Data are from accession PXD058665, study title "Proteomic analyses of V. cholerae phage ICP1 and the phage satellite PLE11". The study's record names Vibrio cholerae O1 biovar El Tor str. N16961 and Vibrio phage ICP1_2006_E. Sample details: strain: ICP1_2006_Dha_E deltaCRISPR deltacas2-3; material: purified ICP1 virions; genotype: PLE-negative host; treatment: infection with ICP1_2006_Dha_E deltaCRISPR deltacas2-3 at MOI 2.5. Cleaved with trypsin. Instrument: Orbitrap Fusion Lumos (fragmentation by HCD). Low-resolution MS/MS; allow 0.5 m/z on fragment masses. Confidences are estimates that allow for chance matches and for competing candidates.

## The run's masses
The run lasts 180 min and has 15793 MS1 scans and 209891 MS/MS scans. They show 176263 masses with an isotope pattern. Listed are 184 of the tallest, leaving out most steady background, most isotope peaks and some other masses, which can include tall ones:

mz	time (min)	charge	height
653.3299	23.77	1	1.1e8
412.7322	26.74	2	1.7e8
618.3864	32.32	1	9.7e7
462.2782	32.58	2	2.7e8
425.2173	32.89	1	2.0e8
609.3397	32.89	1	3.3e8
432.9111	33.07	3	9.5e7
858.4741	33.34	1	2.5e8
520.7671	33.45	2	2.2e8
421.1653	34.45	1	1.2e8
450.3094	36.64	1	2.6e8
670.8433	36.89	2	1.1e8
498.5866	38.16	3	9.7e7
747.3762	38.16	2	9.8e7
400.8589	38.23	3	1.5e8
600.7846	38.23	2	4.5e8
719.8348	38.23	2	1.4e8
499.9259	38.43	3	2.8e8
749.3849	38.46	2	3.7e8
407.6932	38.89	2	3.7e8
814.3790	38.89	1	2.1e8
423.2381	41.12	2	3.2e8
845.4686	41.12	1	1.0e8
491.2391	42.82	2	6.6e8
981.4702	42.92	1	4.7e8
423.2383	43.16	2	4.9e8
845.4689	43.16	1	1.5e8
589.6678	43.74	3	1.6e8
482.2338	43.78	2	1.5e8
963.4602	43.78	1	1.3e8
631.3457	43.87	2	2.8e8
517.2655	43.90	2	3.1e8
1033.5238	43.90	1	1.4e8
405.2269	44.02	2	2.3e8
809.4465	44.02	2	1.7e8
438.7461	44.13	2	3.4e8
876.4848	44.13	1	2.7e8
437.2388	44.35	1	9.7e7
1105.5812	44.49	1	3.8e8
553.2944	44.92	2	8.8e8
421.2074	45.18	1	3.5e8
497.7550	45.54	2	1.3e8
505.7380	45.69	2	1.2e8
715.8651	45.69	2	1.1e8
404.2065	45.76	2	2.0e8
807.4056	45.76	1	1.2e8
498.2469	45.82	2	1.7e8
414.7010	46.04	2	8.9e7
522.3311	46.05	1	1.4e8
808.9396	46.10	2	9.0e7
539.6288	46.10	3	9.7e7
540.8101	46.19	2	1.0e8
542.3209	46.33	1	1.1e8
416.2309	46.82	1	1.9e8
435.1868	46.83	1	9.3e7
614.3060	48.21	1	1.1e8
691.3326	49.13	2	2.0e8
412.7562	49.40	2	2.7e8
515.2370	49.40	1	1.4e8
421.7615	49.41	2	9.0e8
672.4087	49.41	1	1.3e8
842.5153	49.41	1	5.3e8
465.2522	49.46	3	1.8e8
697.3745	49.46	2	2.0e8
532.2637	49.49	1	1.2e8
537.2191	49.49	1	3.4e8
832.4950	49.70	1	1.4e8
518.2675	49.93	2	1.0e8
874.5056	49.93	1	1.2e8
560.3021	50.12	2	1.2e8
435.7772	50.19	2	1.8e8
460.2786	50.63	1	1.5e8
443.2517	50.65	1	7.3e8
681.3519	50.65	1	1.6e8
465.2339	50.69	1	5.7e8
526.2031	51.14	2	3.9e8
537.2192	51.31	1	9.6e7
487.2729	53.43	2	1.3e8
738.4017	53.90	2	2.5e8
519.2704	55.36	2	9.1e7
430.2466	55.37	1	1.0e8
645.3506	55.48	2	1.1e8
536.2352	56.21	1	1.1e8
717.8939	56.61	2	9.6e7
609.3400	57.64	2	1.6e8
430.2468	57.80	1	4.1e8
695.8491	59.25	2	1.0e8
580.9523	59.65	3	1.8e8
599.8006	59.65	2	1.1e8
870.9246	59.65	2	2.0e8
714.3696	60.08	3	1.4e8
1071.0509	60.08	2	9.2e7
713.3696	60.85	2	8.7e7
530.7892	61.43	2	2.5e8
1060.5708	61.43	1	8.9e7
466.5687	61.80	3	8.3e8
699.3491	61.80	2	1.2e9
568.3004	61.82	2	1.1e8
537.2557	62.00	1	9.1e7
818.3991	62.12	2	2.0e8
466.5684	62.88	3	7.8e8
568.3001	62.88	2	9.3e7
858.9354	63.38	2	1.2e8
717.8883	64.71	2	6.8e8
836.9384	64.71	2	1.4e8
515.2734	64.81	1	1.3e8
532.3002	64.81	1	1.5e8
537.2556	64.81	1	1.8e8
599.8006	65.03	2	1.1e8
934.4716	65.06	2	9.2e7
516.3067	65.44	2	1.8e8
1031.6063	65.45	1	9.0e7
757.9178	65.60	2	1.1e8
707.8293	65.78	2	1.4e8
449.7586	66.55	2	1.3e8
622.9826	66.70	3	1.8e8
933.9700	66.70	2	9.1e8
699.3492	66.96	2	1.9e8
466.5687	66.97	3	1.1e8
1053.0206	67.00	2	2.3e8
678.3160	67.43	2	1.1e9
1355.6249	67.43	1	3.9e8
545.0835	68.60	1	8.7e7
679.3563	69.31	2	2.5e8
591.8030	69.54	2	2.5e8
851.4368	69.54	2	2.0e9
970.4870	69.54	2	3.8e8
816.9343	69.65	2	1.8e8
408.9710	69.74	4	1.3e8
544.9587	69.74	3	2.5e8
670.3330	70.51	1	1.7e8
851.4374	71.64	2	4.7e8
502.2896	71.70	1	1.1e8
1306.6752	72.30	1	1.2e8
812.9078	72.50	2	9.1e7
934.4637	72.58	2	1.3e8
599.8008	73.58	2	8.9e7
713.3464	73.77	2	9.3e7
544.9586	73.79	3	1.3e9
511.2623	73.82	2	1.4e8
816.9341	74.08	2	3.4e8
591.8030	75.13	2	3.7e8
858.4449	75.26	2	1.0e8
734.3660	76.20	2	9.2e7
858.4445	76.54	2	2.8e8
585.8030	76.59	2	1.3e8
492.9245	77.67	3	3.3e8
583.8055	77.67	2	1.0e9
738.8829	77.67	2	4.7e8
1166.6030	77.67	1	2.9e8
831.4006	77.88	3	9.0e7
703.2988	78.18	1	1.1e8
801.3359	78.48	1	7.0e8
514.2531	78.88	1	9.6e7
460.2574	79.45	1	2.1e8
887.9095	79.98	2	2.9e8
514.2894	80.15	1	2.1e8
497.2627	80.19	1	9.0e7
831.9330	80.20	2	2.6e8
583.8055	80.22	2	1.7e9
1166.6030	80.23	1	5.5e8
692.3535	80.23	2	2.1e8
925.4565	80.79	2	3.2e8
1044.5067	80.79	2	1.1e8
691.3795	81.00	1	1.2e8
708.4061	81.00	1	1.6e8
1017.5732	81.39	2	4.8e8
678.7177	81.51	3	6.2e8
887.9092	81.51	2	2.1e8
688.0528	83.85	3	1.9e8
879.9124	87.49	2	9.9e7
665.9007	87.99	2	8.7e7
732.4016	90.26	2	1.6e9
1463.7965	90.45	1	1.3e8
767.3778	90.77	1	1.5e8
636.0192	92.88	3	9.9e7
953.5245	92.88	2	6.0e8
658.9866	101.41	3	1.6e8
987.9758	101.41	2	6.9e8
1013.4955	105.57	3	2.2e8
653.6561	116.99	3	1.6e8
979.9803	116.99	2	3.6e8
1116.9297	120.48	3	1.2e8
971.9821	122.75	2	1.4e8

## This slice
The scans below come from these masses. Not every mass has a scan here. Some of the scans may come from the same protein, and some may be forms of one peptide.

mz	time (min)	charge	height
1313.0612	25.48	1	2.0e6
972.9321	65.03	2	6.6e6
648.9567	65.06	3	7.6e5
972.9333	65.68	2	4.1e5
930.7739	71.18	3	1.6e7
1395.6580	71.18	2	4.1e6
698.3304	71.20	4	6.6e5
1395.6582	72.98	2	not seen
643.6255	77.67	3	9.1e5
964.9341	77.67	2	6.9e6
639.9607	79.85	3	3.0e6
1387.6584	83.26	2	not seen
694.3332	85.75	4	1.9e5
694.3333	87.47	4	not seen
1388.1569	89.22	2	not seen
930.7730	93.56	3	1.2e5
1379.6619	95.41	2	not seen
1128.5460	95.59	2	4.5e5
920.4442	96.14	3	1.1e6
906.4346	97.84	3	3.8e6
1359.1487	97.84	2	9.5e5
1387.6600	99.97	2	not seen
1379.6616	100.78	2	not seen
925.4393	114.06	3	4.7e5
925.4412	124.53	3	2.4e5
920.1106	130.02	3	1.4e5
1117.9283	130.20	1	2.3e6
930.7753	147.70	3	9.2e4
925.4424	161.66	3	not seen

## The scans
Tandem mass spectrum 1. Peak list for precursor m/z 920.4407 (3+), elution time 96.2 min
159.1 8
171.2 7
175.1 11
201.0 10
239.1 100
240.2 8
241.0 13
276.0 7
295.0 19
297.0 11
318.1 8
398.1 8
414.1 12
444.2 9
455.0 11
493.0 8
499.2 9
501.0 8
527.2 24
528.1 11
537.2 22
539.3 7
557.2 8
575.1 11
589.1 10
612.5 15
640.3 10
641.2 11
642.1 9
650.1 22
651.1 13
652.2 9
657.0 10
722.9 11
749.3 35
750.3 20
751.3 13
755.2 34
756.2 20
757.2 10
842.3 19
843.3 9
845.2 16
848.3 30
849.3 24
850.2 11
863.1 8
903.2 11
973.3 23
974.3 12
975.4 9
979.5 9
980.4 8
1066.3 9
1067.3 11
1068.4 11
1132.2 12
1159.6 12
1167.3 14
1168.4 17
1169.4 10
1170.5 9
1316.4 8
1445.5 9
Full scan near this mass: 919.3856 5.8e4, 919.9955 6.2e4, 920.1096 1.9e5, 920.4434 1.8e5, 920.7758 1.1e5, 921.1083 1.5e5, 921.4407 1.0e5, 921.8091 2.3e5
Fragment annotation:
175.1,y1
276.0,y2
414.1,b3
499.2,a4
527.2,b4
528.1,b4 13C
537.2,y4
640.3,b5
650.1,y5
749.3,y6
750.3,y6 13C
755.2,b6
756.2,b6 13C
842.3,b7
843.3,b7 13C
848.3,y7
973.3,b8
974.3,b8 13C
979.5,y8
1066.3,y9
1159.6,b10
1167.3,y10
1445.5,b13
Peptide: RQEIIDSMGENN[+0.9840]GFTSMVVLC[+57.0215]TTR - likely / RQEIIDSMGEN[+0.9840]NGFTSMVVLC[+57.0215]TTR - long shot / RQEIIDSMGENNGFTSMVVLC[+57.0215]TTR picked at isotope +1 - long shot
Source protein: Putative major head protein (ORF122, F1D1E5, Vibrio phage ICP1)

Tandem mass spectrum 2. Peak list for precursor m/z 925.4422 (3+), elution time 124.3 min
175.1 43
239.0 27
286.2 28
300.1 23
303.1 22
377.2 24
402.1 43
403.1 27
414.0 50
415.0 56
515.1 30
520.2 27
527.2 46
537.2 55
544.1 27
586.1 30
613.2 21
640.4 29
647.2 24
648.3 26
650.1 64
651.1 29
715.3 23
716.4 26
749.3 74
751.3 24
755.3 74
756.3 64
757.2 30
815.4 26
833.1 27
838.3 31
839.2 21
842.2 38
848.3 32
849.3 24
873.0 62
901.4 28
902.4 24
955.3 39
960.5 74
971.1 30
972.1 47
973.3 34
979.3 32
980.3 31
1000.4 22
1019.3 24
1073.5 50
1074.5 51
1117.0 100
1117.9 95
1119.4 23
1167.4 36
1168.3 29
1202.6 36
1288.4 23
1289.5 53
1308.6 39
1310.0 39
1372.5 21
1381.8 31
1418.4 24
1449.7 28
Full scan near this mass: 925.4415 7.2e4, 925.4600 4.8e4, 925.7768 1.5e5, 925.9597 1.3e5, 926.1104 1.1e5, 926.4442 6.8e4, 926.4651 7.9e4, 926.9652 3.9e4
Fragment annotation:
175.1,y1
377.2,y3
414.0,b3
520.2,y4-NH3
527.2,b4
537.2,y4
640.4,b5
650.1,y5
651.1,y5 13C
749.3,y6
755.3,b6
842.2,b7
848.3,y7
979.3,y8
1119.4,b20 2+
1167.4,y10
1168.3,y10 13C
1289.5,b11
1310.0,y23 2+
Peptide: RQEIIDSM[+15.9949]GENNGFTSMVVLC[+57.0215]TTR - likely / RQEIIDSMGENNGFTSM[+15.9949]VVLC[+57.0215]TTR - long shot
Source protein: Putative major head protein (ORF122, F1D1E5, Vibrio phage ICP1)

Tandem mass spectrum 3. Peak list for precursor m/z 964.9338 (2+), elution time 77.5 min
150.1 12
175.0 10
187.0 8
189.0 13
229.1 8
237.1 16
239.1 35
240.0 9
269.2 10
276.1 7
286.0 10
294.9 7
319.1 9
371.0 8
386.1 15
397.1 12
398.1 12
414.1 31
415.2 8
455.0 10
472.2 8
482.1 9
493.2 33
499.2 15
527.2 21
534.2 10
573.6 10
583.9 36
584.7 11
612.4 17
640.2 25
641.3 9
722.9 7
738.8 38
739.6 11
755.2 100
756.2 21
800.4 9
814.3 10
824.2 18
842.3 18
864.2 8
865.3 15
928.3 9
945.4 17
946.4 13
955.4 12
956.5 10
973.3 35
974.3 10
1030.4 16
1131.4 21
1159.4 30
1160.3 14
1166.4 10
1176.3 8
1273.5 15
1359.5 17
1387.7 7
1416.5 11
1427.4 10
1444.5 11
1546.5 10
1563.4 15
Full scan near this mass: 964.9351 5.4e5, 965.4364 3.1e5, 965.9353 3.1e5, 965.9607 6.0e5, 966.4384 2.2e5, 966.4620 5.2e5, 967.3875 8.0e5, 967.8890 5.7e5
Fragment annotation:
150.1,y1
237.1,y2
386.1,a3
397.1,b3-NH3
414.1,b3
415.2,b3 13C
499.2,a4
527.2,b4
612.4,a5
640.2,b5
641.3,b5 13C
722.9,b13 2+
755.2,b6
756.2,b6 13C
814.3,a7
824.2,b7-H2O
842.3,b7
945.4,a8
955.4,b8-H2O
973.3,b8
974.3,b8 13C
1030.4,b9
1131.4,a10
1159.4,b10
1160.3,b10 13C
1273.5,b11
1359.5,a12
1387.7,b12
1416.5,a13
1427.4,b13-NH3
1444.5,b13
Peptide: RQEIIDSMGENNGFTSM - near certain
Source protein: Putative major head protein (ORF122, F1D1E5, Vibrio phage ICP1)

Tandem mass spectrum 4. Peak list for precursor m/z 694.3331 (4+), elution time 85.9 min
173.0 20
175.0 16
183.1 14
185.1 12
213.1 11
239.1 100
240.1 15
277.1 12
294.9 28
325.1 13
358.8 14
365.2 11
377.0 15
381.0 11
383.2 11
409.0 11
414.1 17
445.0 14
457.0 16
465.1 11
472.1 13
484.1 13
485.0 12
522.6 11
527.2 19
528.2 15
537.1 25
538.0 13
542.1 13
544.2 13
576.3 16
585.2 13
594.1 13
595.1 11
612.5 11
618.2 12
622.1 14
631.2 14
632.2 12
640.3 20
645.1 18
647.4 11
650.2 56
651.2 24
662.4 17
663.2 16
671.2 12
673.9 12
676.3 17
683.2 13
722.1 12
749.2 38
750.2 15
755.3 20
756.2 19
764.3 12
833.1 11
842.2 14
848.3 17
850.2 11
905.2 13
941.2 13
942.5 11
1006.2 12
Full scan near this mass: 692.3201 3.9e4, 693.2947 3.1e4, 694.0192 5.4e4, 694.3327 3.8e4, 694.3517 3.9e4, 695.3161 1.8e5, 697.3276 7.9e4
Against scan 3, the neutral mass is about 845.45 Da heavier. Recurring here: scan 3's b3, b4, b5, b6 and b7.
Fragment annotation:
175.0,y1
377.0,y3
414.1,b3
527.2,b4
537.1,y4
640.3,b5
645.1,b11 2+
650.2,y5
651.2,y5 13C
749.2,y6
750.2,y6 13C
755.3,b6
842.2,b7
848.3,y7
Peptide: RQEIIDSM[+15.9949]GENNGFTSMVVLC[+57.0215]TTR - toss-up / RQEIIDSMGENNGFTSM[+15.9949]VVLC[+57.0215]TTR - toss-up
Source protein: Putative major head protein (ORF122, F1D1E5, Vibrio phage ICP1)

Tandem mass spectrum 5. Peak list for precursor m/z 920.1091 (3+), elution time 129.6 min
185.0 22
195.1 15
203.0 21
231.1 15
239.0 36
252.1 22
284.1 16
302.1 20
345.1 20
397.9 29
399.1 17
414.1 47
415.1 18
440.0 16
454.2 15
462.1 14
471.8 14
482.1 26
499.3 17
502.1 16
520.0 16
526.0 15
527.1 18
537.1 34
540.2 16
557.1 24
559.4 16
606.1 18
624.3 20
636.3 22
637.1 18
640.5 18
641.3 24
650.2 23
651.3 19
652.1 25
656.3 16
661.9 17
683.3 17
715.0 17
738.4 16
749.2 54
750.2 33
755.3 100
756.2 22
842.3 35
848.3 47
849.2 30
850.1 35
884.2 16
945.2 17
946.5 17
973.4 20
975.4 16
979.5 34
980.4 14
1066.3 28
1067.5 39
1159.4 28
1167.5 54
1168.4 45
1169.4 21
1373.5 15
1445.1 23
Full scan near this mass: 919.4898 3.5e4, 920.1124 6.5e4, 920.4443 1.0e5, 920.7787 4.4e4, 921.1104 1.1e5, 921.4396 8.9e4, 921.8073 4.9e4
Compared with scan 3, this peptide measures about 829.45 Da heavier. Shared peaks include scan 3's b3, b4, b6, b7, b8 and b10. Shifted by that mass: that scan's y1 to 979.5 (y8 here), y2 to 1066.3 (y9 here).
Fragment annotation:
414.1,b3
415.1,b3 13C
527.1,b4
537.1,y4
650.2,y5
749.2,y6
750.2,y6 13C
755.3,b6
756.2,b6 13C
842.3,b7
848.3,y7
849.2,y7 13C
973.4,b8
979.5,y8
980.4,y8 13C
1066.3,y9
1159.4,b10
1167.5,y10
1168.4,y10 13C
Peptide: RQEIIDSMGENNGFTSMVVLC[+57.0215]TTR - near certain
Source protein: Putative major head protein (ORF122, F1D1E5, Vibrio phage ICP1)

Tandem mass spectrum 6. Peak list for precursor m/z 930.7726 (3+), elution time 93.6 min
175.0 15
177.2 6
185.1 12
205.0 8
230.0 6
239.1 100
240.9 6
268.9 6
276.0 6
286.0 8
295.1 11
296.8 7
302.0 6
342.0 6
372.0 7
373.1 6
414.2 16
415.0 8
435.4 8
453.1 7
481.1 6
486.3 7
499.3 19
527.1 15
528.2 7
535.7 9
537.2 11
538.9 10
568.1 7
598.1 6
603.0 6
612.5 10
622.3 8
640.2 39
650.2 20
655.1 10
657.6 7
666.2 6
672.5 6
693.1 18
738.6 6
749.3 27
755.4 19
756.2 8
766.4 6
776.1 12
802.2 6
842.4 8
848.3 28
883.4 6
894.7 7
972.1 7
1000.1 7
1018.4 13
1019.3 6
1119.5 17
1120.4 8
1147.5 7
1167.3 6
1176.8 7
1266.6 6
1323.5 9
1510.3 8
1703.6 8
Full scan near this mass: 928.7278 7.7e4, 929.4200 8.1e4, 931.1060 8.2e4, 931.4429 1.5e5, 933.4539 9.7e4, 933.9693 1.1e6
Against scan 5, the neutral mass is about 31.99 Da heavier. Shared peaks include that scan's b4, b6, b7, y4, y5, y6, y7 and y10.
Fragment annotation:
175.0,y1
268.9,y4 2+
276.0,y2
414.2,b3
499.3,a4
527.1,b4
528.2,b4 13C
537.2,y4
622.3,b5-H2O
640.2,b5
650.2,y5
657.6,y11 2+
749.3,y6
755.4,b6
842.4,b7
848.3,y7
972.1,b17 2+
1018.4,y18 2+
1167.3,y10
Peptide: RQEIIDSM[+31.9898]GENNGFTSMVVLC[+57.0215]TTR - likely / RQEIIDSMGENNGFTSM[+31.9898]VVLC[+57.0215]TTR - long shot
Source protein: Putative major head protein (ORF122, F1D1E5, Vibrio phage ICP1)

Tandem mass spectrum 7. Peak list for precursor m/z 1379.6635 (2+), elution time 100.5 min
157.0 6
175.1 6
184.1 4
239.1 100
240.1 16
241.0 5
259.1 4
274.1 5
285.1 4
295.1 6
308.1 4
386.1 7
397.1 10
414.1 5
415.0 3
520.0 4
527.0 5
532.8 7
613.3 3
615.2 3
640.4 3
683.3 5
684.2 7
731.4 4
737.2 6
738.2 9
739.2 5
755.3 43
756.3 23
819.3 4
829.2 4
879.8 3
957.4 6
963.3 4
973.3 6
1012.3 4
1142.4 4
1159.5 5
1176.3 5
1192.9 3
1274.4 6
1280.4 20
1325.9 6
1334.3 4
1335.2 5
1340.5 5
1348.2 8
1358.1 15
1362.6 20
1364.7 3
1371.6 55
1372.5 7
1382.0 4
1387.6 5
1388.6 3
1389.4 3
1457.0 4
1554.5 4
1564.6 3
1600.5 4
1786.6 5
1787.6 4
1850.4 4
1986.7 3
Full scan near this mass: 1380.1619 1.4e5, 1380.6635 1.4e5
The same neutral mass as scan 5, in a different charge state, but 29 min earlier. Recurring here: that scan's b3, b4, b6, b8 and b10.
Fragment annotation:
157.0,y1-H2O
175.1,y1
259.1,y2-NH3
285.1,b2
386.1,a3
397.1,b3-NH3
414.1,b3
520.0,y4-NH3
527.0,b4
640.4,b5
731.4,y6-H2O
737.2,b6-H2O
738.2,b6-NH3
739.2,b6-NH3 13C
755.3,b6
756.3,b6 13C
973.3,b8
1012.3,b9-H2O
1142.4,b10-NH3
1159.5,b10
1371.6,y12
1372.5,y12 13C
1387.6,b12
1388.6,b12 13C
1986.7,y18-NH3
Peptide: RQEIIDSMGENNGFTSMVVLC[+57.0215]TTR - very likely
Source protein: Putative major head protein (ORF122, F1D1E5, Vibrio phage ICP1)

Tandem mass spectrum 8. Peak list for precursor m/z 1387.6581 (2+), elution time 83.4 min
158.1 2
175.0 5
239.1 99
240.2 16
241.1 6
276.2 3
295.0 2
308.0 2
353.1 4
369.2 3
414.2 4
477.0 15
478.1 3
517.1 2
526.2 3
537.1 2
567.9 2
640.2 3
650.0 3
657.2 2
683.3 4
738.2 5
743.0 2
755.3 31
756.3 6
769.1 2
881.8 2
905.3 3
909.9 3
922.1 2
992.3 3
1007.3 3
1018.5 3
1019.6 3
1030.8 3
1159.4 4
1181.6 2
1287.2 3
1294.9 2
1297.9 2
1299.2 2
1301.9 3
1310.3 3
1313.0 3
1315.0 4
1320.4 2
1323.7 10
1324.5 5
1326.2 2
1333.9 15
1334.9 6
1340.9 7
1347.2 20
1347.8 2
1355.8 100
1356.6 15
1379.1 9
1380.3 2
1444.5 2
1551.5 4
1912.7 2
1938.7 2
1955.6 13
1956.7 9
Compared with scan 7, the neutral mass is about 15.99 Da heavier. Shared peaks include that scan's b3, b5, b6, b10 and y1.
Fragment annotation:
158.1,y1-NH3
175.0,y1
276.2,y2
414.2,b3
537.1,y4
640.2,b5
650.0,y5
738.2,b6-NH3
755.3,b6
756.3,b6 13C
1159.4,b10
1444.5,b13
Peptide: RQEIIDSMGENNGFTSM[+15.9949]VVLC[+57.0215]TTR - likely / RQEIIDSM[+15.9949]GENNGFTSMVVLC[+57.0215]TTR - long shot
Source protein: Putative major head protein (ORF122, F1D1E5, Vibrio phage ICP1)

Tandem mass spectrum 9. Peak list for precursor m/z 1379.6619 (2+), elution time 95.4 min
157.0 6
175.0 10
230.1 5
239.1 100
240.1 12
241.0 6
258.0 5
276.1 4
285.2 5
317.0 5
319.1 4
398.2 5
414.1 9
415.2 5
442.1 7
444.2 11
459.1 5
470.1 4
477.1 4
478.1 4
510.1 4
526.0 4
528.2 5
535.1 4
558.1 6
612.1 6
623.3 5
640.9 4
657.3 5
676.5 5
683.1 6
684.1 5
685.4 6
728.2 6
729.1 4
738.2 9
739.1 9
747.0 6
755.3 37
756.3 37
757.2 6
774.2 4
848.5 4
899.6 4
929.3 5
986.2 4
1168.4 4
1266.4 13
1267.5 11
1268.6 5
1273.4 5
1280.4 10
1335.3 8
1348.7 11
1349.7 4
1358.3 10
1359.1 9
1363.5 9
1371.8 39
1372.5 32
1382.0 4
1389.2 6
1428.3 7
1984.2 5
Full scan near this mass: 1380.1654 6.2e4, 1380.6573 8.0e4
Same precursor as scan 7, but 5 min earlier. The peaks in common include scan 7's b2, b3, b6, y1 and y12.
Fragment annotation:
157.0,y1-H2O
175.0,y1
258.0,y2-H2O
276.1,y2
285.2,b2
414.1,b3
510.1,b4-NH3
623.3,b5-NH3
738.2,b6-NH3
755.3,b6
848.5,y7
1273.4,b11
1371.8,y12
Peptide: RQEIIDSMGENNGFTSMVVLC[+57.0215]TTR - very likely
Source protein: Putative major head protein (ORF122, F1D1E5, Vibrio phage ICP1)

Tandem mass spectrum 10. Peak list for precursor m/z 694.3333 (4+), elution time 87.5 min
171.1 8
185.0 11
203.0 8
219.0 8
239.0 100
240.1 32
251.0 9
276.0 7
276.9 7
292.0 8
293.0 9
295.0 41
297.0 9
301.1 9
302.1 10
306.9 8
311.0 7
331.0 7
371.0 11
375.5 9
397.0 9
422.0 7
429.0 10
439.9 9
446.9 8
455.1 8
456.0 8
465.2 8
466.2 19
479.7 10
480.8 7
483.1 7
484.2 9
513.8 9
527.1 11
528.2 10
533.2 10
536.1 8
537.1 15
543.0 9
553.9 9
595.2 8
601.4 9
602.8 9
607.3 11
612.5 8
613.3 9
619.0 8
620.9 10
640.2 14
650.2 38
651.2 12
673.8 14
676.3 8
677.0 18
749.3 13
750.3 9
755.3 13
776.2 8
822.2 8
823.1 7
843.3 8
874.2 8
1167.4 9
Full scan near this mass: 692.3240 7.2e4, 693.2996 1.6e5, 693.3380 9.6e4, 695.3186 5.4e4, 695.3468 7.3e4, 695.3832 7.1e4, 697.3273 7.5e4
Relative to scan 7, this peptide measures about 15.99 Da heavier. Recurring here: scan 7's b4, b5 and b6.
Fragment annotation:
276.0,y2
527.1,b4
537.1,y4
640.2,b5
650.2,y5
651.2,y5 13C
749.3,y6
755.3,b6
1167.4,y10
Peptide: RQEIIDSM[+15.9949]GENNGFTSMVVLC[+57.0215]TTR - toss-up / RQEIIDSMGENNGFTSM[+15.9949]VVLC[+57.0215]TTR - long shot
Source protein: Putative major head protein (ORF122, F1D1E5, Vibrio phage ICP1)

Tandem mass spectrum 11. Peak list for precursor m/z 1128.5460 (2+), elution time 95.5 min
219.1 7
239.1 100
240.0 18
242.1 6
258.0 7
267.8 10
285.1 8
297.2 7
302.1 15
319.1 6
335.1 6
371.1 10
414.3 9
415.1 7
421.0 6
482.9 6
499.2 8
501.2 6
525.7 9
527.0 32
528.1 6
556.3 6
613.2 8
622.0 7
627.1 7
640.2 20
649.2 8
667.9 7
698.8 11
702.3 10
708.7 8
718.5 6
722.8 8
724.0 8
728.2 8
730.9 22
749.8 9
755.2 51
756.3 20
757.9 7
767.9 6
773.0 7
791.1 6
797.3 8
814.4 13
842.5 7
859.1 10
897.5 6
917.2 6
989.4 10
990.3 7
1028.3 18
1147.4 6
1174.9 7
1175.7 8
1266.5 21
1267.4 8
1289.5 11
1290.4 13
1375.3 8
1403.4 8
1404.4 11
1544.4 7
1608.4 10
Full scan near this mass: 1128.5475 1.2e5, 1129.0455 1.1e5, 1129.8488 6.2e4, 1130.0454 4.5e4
Relative to scan 3, the neutral mass is about 327.22 Da heavier. Shared peaks include that scan's b4, b5, b6 and b7.
Fragment annotation:
285.1,b2
499.2,a4
527.0,b4
528.1,b4 13C
640.2,b5
649.2,y6
702.3,b12 2+
730.9,b13 2+
755.2,b6
756.3,b6 13C
814.4,a7
842.5,b7
989.4,b8
990.3,b8 13C
1028.3,b9-H2O
1147.4,a10
1267.4,y12
1289.5,b11
1403.4,b12
Peptide: RQEIIDSM[+15.9949]GENNGFTSMVVL - near certain
Source protein: Putative major head protein (ORF122, F1D1E5, Vibrio phage ICP1)

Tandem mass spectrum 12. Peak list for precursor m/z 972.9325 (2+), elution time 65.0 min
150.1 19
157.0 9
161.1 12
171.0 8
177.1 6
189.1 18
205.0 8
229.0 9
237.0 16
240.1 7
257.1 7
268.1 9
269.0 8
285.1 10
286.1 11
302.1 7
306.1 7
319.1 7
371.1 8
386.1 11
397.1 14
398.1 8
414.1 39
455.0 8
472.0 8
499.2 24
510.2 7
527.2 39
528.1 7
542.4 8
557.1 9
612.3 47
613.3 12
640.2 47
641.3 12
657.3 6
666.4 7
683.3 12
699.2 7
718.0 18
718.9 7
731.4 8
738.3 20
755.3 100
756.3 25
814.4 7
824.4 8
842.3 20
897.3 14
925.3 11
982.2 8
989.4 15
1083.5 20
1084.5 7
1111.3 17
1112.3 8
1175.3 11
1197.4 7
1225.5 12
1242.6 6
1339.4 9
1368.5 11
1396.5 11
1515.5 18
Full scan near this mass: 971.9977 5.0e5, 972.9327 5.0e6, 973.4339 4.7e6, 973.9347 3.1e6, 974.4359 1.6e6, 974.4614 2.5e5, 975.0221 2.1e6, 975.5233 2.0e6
Relative to scan 3, this peptide measures about 16.00 Da heavier. Shared peaks include scan 3's b3, b4, b5, b6, b7, y1 and y2. Shifted by that mass: that scan's b8 to 989.4, b10 to 1175.3.
Fragment annotation:
150.1,y1
237.0,y2
257.1,a2
268.1,b2-NH3
285.1,b2
386.1,a3
397.1,b3-NH3
414.1,b3
499.2,a4
510.2,b4-NH3
527.2,b4
528.1,b4 13C
612.3,a5
640.2,b5
641.3,b5 13C
738.3,b6-NH3
755.3,b6
756.3,b6 13C
814.4,a7
824.4,b7-H2O
842.3,b7
989.4,b8
1175.3,b10
Peptide: RQEIIDSM[+15.9949]GENNGFTSM - near certain
Source protein: Putative major head protein (ORF122, F1D1E5, Vibrio phage ICP1)

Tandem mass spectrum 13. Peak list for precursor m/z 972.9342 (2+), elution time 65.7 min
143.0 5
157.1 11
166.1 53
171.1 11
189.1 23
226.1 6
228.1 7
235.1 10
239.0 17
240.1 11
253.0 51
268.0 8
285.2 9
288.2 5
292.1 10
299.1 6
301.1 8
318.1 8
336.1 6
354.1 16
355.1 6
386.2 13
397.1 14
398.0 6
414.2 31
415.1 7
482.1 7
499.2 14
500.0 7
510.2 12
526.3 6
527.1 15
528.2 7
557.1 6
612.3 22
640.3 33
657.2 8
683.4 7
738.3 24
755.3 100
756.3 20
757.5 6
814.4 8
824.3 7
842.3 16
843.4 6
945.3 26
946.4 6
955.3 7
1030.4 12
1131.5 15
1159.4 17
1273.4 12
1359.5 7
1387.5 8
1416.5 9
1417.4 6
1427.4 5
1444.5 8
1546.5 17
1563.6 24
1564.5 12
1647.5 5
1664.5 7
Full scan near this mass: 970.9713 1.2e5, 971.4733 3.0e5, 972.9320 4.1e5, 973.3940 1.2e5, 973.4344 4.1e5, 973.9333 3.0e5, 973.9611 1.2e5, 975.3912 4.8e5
Same precursor as scan 12. A modification may sit on another residue here, which would move the fragments between the two sites. Shared peaks include scan 12's b2, b3, b4, b5, b6 and b7.
Fragment annotation:
166.1,y1
235.1,y2-H2O
253.0,y2
268.0,b2-NH3
285.2,b2
336.1,y3-H2O
354.1,y3
386.2,a3
397.1,b3-NH3
414.2,b3
415.1,b3 13C
499.2,a4
510.2,b4-NH3
527.1,b4
612.3,a5
640.3,b5
738.3,b6-NH3
755.3,b6
756.3,b6 13C
814.4,a7
824.3,b7-H2O
842.3,b7
843.4,b7 13C
1030.4,b9
1131.5,a10
1159.4,b10
1273.4,b11
1359.5,a12
1387.5,b12
1427.4,b13-NH3
1444.5,b13
Peptide: RQEIIDSMGENNGFTSM[+15.9949] - near certain
Source protein: Putative major head protein (ORF122, F1D1E5, Vibrio phage ICP1)

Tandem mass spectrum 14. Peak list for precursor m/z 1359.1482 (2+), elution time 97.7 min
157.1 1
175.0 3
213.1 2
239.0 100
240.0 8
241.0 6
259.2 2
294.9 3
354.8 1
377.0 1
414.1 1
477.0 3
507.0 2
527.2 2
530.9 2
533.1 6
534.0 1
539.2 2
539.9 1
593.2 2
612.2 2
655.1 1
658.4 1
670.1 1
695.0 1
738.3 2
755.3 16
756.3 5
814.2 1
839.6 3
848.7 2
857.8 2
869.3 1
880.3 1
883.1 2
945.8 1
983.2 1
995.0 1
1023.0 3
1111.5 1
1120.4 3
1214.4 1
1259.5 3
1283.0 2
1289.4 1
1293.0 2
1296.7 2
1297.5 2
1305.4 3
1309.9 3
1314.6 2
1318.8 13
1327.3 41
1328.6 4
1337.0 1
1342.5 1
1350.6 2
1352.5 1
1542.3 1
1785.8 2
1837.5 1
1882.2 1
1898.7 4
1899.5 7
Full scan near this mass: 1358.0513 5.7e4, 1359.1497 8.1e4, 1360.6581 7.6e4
Fragment annotation:
175.0,y1
593.2,y5
755.3,b6
756.3,b6 13C
1898.7,a17
Peptide: RQEIIDSM[+15.9949]GENNGFTSMVVLCTTR - very likely
Source protein: Putative major head protein (ORF122, F1D1E5, Vibrio phage ICP1)

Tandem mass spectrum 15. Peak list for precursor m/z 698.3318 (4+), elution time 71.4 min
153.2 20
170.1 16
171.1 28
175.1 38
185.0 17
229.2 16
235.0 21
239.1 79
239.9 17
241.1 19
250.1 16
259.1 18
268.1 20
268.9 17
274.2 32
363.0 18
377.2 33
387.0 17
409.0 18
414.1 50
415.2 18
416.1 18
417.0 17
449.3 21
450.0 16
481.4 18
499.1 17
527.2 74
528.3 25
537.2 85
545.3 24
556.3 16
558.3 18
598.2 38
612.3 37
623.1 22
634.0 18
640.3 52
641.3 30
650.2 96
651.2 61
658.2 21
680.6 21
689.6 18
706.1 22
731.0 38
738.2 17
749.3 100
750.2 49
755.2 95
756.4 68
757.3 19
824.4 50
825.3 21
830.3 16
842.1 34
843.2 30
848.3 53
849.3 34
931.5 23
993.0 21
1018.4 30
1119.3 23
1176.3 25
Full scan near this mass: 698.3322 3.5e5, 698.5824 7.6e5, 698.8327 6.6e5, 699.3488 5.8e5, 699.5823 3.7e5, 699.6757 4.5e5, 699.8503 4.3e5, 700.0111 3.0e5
Compared with scan 7, the neutral mass is about 31.99 Da heavier. The peaks in common include that scan's b3, b4, b5, b6 and y1.
Fragment annotation:
175.1,y1
259.1,y2-NH3
268.1,b2-NH3
377.2,y3
414.1,b3
415.2,b3 13C
527.2,b4
528.3,b4 13C
537.2,y4
640.3,b5
650.2,y5
731.0,b13 2+
738.2,b6-NH3
749.3,y6
750.2,y6 13C
755.2,b6
824.4,b7-H2O
825.3,b7-H2O 13C
830.3,y7-H2O
842.1,b7
848.3,y7
849.3,y7 13C
1018.4,y18 2+ or a9
Peptide: RQEIIDSM[+15.9949]GENNGFTSM[+15.9949]VVLC[+57.0215]TTR - near certain
Source protein: Putative major head protein (ORF122, F1D1E5, Vibrio phage ICP1)

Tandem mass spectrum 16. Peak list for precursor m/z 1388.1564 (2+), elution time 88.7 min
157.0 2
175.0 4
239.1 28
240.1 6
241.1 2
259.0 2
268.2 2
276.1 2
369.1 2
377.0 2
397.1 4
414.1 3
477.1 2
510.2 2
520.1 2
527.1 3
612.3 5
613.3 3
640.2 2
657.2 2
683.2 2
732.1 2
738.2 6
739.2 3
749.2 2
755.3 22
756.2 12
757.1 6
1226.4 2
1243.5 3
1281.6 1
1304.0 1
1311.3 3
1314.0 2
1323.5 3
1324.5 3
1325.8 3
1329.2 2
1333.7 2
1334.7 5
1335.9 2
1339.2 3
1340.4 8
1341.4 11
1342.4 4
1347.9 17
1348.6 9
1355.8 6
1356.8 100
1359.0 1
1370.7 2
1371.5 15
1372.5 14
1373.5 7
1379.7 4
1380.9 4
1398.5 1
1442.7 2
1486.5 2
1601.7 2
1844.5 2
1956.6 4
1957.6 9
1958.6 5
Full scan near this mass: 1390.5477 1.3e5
Against scan 15, the neutral mass is about 15.00 Da lighter. Recurring here: scan 15's b3, b4, b5, b6, y1, y3 and y6.
Fragment annotation:
175.0,y1
276.1,y2
377.0,y3
397.1,b3-NH3
414.1,b3
510.2,b4-NH3
527.1,b4
612.3,a5
640.2,b5
738.2,b6-NH3
739.2,b6-NH3 13C
749.2,y6
755.3,b6
756.2,b6 13C
1371.5,y12
1372.5,y12 13C
1486.5,y13
Peptide: RQEIIDSM[+15.9949]GENN[+0.9840]GFTSMVVLC[+57.0215]TTR - likely
Source protein: Putative major head protein (ORF122, F1D1E5, Vibrio phage ICP1), if the peptide is right

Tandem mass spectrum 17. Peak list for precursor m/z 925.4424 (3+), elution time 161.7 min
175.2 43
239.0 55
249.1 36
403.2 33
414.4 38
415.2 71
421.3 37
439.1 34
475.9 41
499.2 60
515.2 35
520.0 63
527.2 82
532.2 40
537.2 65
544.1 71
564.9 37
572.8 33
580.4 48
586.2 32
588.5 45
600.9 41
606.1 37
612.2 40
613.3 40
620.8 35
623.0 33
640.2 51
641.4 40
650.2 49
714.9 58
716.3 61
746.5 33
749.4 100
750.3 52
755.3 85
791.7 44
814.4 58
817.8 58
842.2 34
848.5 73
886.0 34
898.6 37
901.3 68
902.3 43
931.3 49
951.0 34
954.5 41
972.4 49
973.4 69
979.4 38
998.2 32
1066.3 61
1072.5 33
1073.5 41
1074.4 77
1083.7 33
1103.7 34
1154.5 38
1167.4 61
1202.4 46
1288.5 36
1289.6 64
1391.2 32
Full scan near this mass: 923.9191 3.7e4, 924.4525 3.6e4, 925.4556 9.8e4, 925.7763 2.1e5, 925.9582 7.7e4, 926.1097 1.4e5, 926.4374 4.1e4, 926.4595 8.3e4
Against scan 15, the neutral mass is about 15.99 Da lighter. Shared peaks include that scan's b5, b6, b7, y1, y4, y5, y6 and y7.
Fragment annotation:
175.2,y1
527.2,b4
537.2,y4
588.5,b10 2+
640.2,b5
650.2,y5
749.4,y6
750.3,y6 13C
755.3,b6
842.2,b7
848.5,y7
898.6,b16 2+
979.4,y8
1066.3,y9
1167.4,y10
1289.6,b11
Peptide: RQEIIDSM[+15.9949]GENNGFTSMVVLC[+57.0215]TTR - very likely
Source protein: Putative major head protein (ORF122, F1D1E5, Vibrio phage ICP1)

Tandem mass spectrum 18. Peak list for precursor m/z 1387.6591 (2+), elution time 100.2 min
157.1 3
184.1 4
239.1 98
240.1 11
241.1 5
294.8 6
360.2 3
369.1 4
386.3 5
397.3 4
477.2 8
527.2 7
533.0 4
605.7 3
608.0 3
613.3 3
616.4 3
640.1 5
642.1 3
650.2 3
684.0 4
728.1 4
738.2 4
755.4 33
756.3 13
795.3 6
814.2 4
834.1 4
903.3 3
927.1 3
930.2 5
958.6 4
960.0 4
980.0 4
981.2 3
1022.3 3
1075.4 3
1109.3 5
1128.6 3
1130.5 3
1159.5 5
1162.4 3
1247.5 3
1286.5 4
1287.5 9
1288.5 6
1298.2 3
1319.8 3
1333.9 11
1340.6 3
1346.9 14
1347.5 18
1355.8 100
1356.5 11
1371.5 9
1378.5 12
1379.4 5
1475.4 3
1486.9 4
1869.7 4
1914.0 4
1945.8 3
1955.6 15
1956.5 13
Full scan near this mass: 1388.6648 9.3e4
Fragment annotation:
157.1,y1-H2O
360.2,y3-NH3
397.3,b3-NH3
527.2,b4
640.1,b5
650.2,y5
738.2,b6-NH3
755.4,b6
756.3,b6 13C
814.2,a7
1159.5,b10
1378.5,precursor-H2O 2+
Peptide: RQEIIDSMGENNGFTSM[+15.9949]VVLC[+57.0215]TTR - toss-up / RQEIIDSM[+15.9949]GENNGFTSMVVLC[+57.0215]TTR - long shot
Source protein: Putative major head protein (ORF122, F1D1E5, Vibrio phage ICP1), if the peptide is right

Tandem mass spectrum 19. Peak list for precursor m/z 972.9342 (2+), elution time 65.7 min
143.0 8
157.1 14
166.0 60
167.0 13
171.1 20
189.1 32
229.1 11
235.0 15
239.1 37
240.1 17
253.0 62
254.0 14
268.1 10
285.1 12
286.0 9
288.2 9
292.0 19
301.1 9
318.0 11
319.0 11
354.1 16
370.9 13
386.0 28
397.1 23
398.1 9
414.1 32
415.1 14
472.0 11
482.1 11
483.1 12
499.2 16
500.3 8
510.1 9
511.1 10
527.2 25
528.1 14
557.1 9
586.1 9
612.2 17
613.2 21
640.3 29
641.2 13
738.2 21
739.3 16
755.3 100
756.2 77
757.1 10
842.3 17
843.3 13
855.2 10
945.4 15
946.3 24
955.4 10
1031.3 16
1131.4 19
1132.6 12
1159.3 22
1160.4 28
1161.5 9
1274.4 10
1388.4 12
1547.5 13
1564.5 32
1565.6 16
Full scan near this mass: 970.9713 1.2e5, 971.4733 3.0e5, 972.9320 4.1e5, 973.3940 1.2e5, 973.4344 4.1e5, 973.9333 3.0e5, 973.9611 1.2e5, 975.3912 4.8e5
The same precursor as scan 13 and at about the same time. The peaks in common include scan 13's b4, b5, b6, b7, b10, y1, y2 and y3.
Fragment annotation:
166.0,y1
235.0,y2-H2O
253.0,y2
268.1,b2-NH3
285.1,b2
354.1,y3
386.0,a3
397.1,b3-NH3
414.1,b3
483.1,y4-H2O
499.2,a4
510.1,b4-NH3
527.2,b4
612.2,a5
640.3,b5
641.2,b5 13C
738.2,b6-NH3
755.3,b6
842.3,b7
945.4,a8
955.4,b8-H2O
1159.3,b10
Peptide: RQEIIDSMGENNGFTSM[+15.9949] - near certain
Source protein: Putative major head protein (ORF122, F1D1E5, Vibrio phage ICP1)

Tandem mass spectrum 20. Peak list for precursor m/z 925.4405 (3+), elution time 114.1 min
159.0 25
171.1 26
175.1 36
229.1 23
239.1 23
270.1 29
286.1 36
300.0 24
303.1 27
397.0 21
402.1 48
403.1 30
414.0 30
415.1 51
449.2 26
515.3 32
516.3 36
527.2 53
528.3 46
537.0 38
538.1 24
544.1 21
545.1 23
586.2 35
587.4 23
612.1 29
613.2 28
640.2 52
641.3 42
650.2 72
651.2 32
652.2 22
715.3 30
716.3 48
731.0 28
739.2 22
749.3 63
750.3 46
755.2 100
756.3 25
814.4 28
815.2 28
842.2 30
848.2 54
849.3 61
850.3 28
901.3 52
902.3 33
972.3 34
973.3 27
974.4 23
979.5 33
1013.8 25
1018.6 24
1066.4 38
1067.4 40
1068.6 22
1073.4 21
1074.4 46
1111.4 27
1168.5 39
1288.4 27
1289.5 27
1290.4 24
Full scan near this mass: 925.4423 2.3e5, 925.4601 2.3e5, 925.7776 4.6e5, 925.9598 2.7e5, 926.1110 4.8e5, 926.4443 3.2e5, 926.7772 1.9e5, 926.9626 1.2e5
The same precursor as scan 17, but 48 min earlier. Recurring here: scan 17's b11, y1, y4, y5, y6, y7, y8 and y9.
Fragment annotation:
175.1,y1
397.0,b3-NH3
414.0,b3
527.2,b4
537.0,y4
640.2,b5
650.2,y5
651.2,y5 13C
731.0,b13 2+
749.3,y6
755.2,b6
756.3,b6 13C
842.2,b7
848.2,y7
972.3,b8-NH3
973.3,b8-NH3 13C
979.5,y8
1013.8,b18 2+
1066.4,y9
1289.5,b11
1290.4,b11 13C
Peptide: RQEIIDSM[+15.9949]GENNGFTSMVVLC[+57.0215]TTR - near certain
Source protein: Putative major head protein (ORF122, F1D1E5, Vibrio phage ICP1)

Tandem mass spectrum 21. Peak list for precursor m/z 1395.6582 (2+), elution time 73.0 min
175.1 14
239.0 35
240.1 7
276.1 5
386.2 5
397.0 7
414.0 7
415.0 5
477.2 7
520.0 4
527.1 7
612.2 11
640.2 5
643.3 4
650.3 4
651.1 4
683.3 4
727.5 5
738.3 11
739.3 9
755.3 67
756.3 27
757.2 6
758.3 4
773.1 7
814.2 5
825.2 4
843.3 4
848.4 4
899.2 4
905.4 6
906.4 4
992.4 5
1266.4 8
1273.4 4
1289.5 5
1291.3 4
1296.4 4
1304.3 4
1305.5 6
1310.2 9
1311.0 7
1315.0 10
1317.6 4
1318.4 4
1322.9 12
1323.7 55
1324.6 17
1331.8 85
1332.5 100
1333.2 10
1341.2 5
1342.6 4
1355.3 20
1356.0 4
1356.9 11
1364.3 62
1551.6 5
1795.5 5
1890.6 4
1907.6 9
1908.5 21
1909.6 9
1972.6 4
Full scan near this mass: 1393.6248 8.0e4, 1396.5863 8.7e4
The same neutral mass as scan 15, at another charge, but 2 min later. The peaks in common include that scan's b3, b4, b5, b6, y1, y5 and y7.
Fragment annotation:
175.1,y1
276.1,y2
386.2,a3
397.0,b3-NH3
414.0,b3
520.0,y4-NH3
527.1,b4
612.2,a5
640.2,b5
650.3,y5
727.5,a6
738.3,b6-NH3
755.3,b6
756.3,b6 13C
825.2,b7-NH3
848.4,y7
1289.5,b11
1317.6,y23 2+
1795.5,b16
Peptide: RQEIIDSM[+15.9949]GENNGFTSM[+15.9949]VVLC[+57.0215]TTR - very likely
Source protein: Putative major head protein (ORF122, F1D1E5, Vibrio phage ICP1)

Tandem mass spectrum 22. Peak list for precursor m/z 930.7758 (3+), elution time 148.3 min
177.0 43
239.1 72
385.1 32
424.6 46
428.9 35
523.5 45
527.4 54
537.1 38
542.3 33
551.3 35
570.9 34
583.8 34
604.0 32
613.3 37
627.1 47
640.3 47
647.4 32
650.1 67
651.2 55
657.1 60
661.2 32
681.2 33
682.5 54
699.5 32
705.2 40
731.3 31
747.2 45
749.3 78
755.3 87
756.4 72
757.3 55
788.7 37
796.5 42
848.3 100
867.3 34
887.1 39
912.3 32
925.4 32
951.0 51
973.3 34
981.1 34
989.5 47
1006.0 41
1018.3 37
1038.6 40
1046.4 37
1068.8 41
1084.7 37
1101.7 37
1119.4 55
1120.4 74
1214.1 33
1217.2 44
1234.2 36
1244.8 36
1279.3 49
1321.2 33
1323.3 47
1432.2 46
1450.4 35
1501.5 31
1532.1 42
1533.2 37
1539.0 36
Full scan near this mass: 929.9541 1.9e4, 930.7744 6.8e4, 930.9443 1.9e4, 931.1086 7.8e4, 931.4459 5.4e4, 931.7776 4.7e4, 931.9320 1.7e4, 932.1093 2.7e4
The same neutral mass as scan 21, in a different charge state, but 75 min later. Recurring here: that scan's b5, b6, y5 and y7.
Fragment annotation:
537.1,y4
640.3,b5
650.1,y5
731.3,b13 2+ or y6-H2O
749.3,y6
755.3,b6
848.3,y7
1018.3,y18 2+
1046.4,b9
1501.5,y13
Peptide: RQEIIDSM[+15.9949]GENNGFTSM[+15.9949]VVLC[+57.0215]TTR - near certain
Source protein: Putative major head protein (ORF122, F1D1E5, Vibrio phage ICP1)

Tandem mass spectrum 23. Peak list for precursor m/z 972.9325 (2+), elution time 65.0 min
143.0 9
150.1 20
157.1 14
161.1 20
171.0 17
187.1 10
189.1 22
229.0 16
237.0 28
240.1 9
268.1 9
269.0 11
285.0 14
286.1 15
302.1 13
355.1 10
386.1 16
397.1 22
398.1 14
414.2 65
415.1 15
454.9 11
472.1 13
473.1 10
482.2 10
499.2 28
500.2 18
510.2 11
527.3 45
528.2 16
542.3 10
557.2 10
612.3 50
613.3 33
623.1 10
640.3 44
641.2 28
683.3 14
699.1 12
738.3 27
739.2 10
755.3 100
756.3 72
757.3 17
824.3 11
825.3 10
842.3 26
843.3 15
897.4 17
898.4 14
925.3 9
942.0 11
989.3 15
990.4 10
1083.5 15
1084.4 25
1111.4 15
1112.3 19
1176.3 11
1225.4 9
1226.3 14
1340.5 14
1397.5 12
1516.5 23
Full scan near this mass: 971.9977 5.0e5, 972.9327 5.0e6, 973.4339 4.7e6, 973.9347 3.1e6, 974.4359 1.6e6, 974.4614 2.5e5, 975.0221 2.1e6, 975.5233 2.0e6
The same precursor as scan 12 and at about the same time. The peaks in common include scan 12's b3, b4, b5, b6, b7, b8, y1 and y2.
Fragment annotation:
150.1,y1
237.0,y2
268.1,b2-NH3
285.0,b2
386.1,a3
397.1,b3-NH3
414.2,b3
415.1,b3 13C
499.2,a4
510.2,b4-NH3
527.3,b4
528.2,b4 13C
542.3,y5
612.3,a5
640.3,b5
738.3,b6-NH3
739.2,b6-NH3 13C
755.3,b6
824.3,b7-H2O
842.3,b7
843.3,b7 13C
989.3,b8
990.4,b8 13C
Peptide: RQEIIDSM[+15.9949]GENNGFTSM - near certain
Source protein: Putative major head protein (ORF122, F1D1E5, Vibrio phage ICP1)

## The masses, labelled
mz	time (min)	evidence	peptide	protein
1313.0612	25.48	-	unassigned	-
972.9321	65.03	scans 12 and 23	RQEIIDSM[+15.9949]GENNGFTSM	ORF122
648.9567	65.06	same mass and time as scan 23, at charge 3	RQEIIDSM[+15.9949]GENNGFTSM	ORF122
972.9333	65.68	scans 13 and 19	RQEIIDSMGENNGFTSM[+15.9949]	ORF122
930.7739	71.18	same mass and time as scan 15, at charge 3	RQEIIDSM[+15.9949]GENNGFTSM[+15.9949]VVLC[+57.0215]TTR	ORF122
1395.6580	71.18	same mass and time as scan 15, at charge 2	RQEIIDSM[+15.9949]GENNGFTSM[+15.9949]VVLC[+57.0215]TTR	ORF122
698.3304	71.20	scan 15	RQEIIDSM[+15.9949]GENNGFTSM[+15.9949]VVLC[+57.0215]TTR	ORF122
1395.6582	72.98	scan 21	RQEIIDSM[+15.9949]GENNGFTSM[+15.9949]VVLC[+57.0215]TTR	ORF122
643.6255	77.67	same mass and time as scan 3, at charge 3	RQEIIDSMGENNGFTSM	ORF122
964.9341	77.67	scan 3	RQEIIDSMGENNGFTSM	ORF122
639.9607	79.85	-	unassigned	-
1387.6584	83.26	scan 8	RQEIIDSMGENNGFTSM[+15.9949]VVLC[+57.0215]TTR (site uncertain)	ORF122
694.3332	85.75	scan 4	RQEIIDSM[+15.9949]GENNGFTSMVVLC[+57.0215]TTR (site uncertain)	ORF122
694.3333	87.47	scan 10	RQEIIDSM[+15.9949]GENNGFTSMVVLC[+57.0215]TTR (site uncertain)	ORF122
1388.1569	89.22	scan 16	RQEIIDSM[+15.9949]GENN[+0.9840]GFTSMVVLC[+57.0215]TTR (uncertain)	ORF122, if the peptide is right
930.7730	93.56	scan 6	RQEIIDSM[+31.9898]GENNGFTSMVVLC[+57.0215]TTR (site uncertain)	ORF122
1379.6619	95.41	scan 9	RQEIIDSMGENNGFTSMVVLC[+57.0215]TTR	ORF122
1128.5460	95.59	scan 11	RQEIIDSM[+15.9949]GENNGFTSMVVL	ORF122
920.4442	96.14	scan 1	RQEIIDSMGENN[+0.9840]GFTSMVVLC[+57.0215]TTR (modification uncertain)	ORF122
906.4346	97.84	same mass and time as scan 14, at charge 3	RQEIIDSM[+15.9949]GENNGFTSMVVLCTTR	ORF122
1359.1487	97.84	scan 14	RQEIIDSM[+15.9949]GENNGFTSMVVLCTTR	ORF122
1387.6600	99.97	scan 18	RQEIIDSMGENNGFTSM[+15.9949]VVLC[+57.0215]TTR (only a guess)	ORF122, if the peptide is right
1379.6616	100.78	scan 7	RQEIIDSMGENNGFTSMVVLC[+57.0215]TTR	ORF122
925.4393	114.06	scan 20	RQEIIDSM[+15.9949]GENNGFTSMVVLC[+57.0215]TTR	ORF122
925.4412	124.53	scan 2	RQEIIDSM[+15.9949]GENNGFTSMVVLC[+57.0215]TTR (site uncertain)	ORF122
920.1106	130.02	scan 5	RQEIIDSMGENNGFTSMVVLC[+57.0215]TTR	ORF122
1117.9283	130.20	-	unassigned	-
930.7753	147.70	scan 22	RQEIIDSM[+15.9949]GENNGFTSM[+15.9949]VVLC[+57.0215]TTR	ORF122
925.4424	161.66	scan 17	RQEIIDSM[+15.9949]GENNGFTSMVVLC[+57.0215]TTR	ORF122

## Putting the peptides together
- Scans 1, 2, 3, 4, 5, 6, 7, 8, 9, 10, 11, 12, 13, 14, 15, 17, 19, 20, 21, 22 and 23: 3 peptides of Putative major head protein (ORF122, F1D1E5, Vibrio phage ICP1). These scans cover residues 188-211 of its 339 residues. Scans 16 and 18 may belong here too.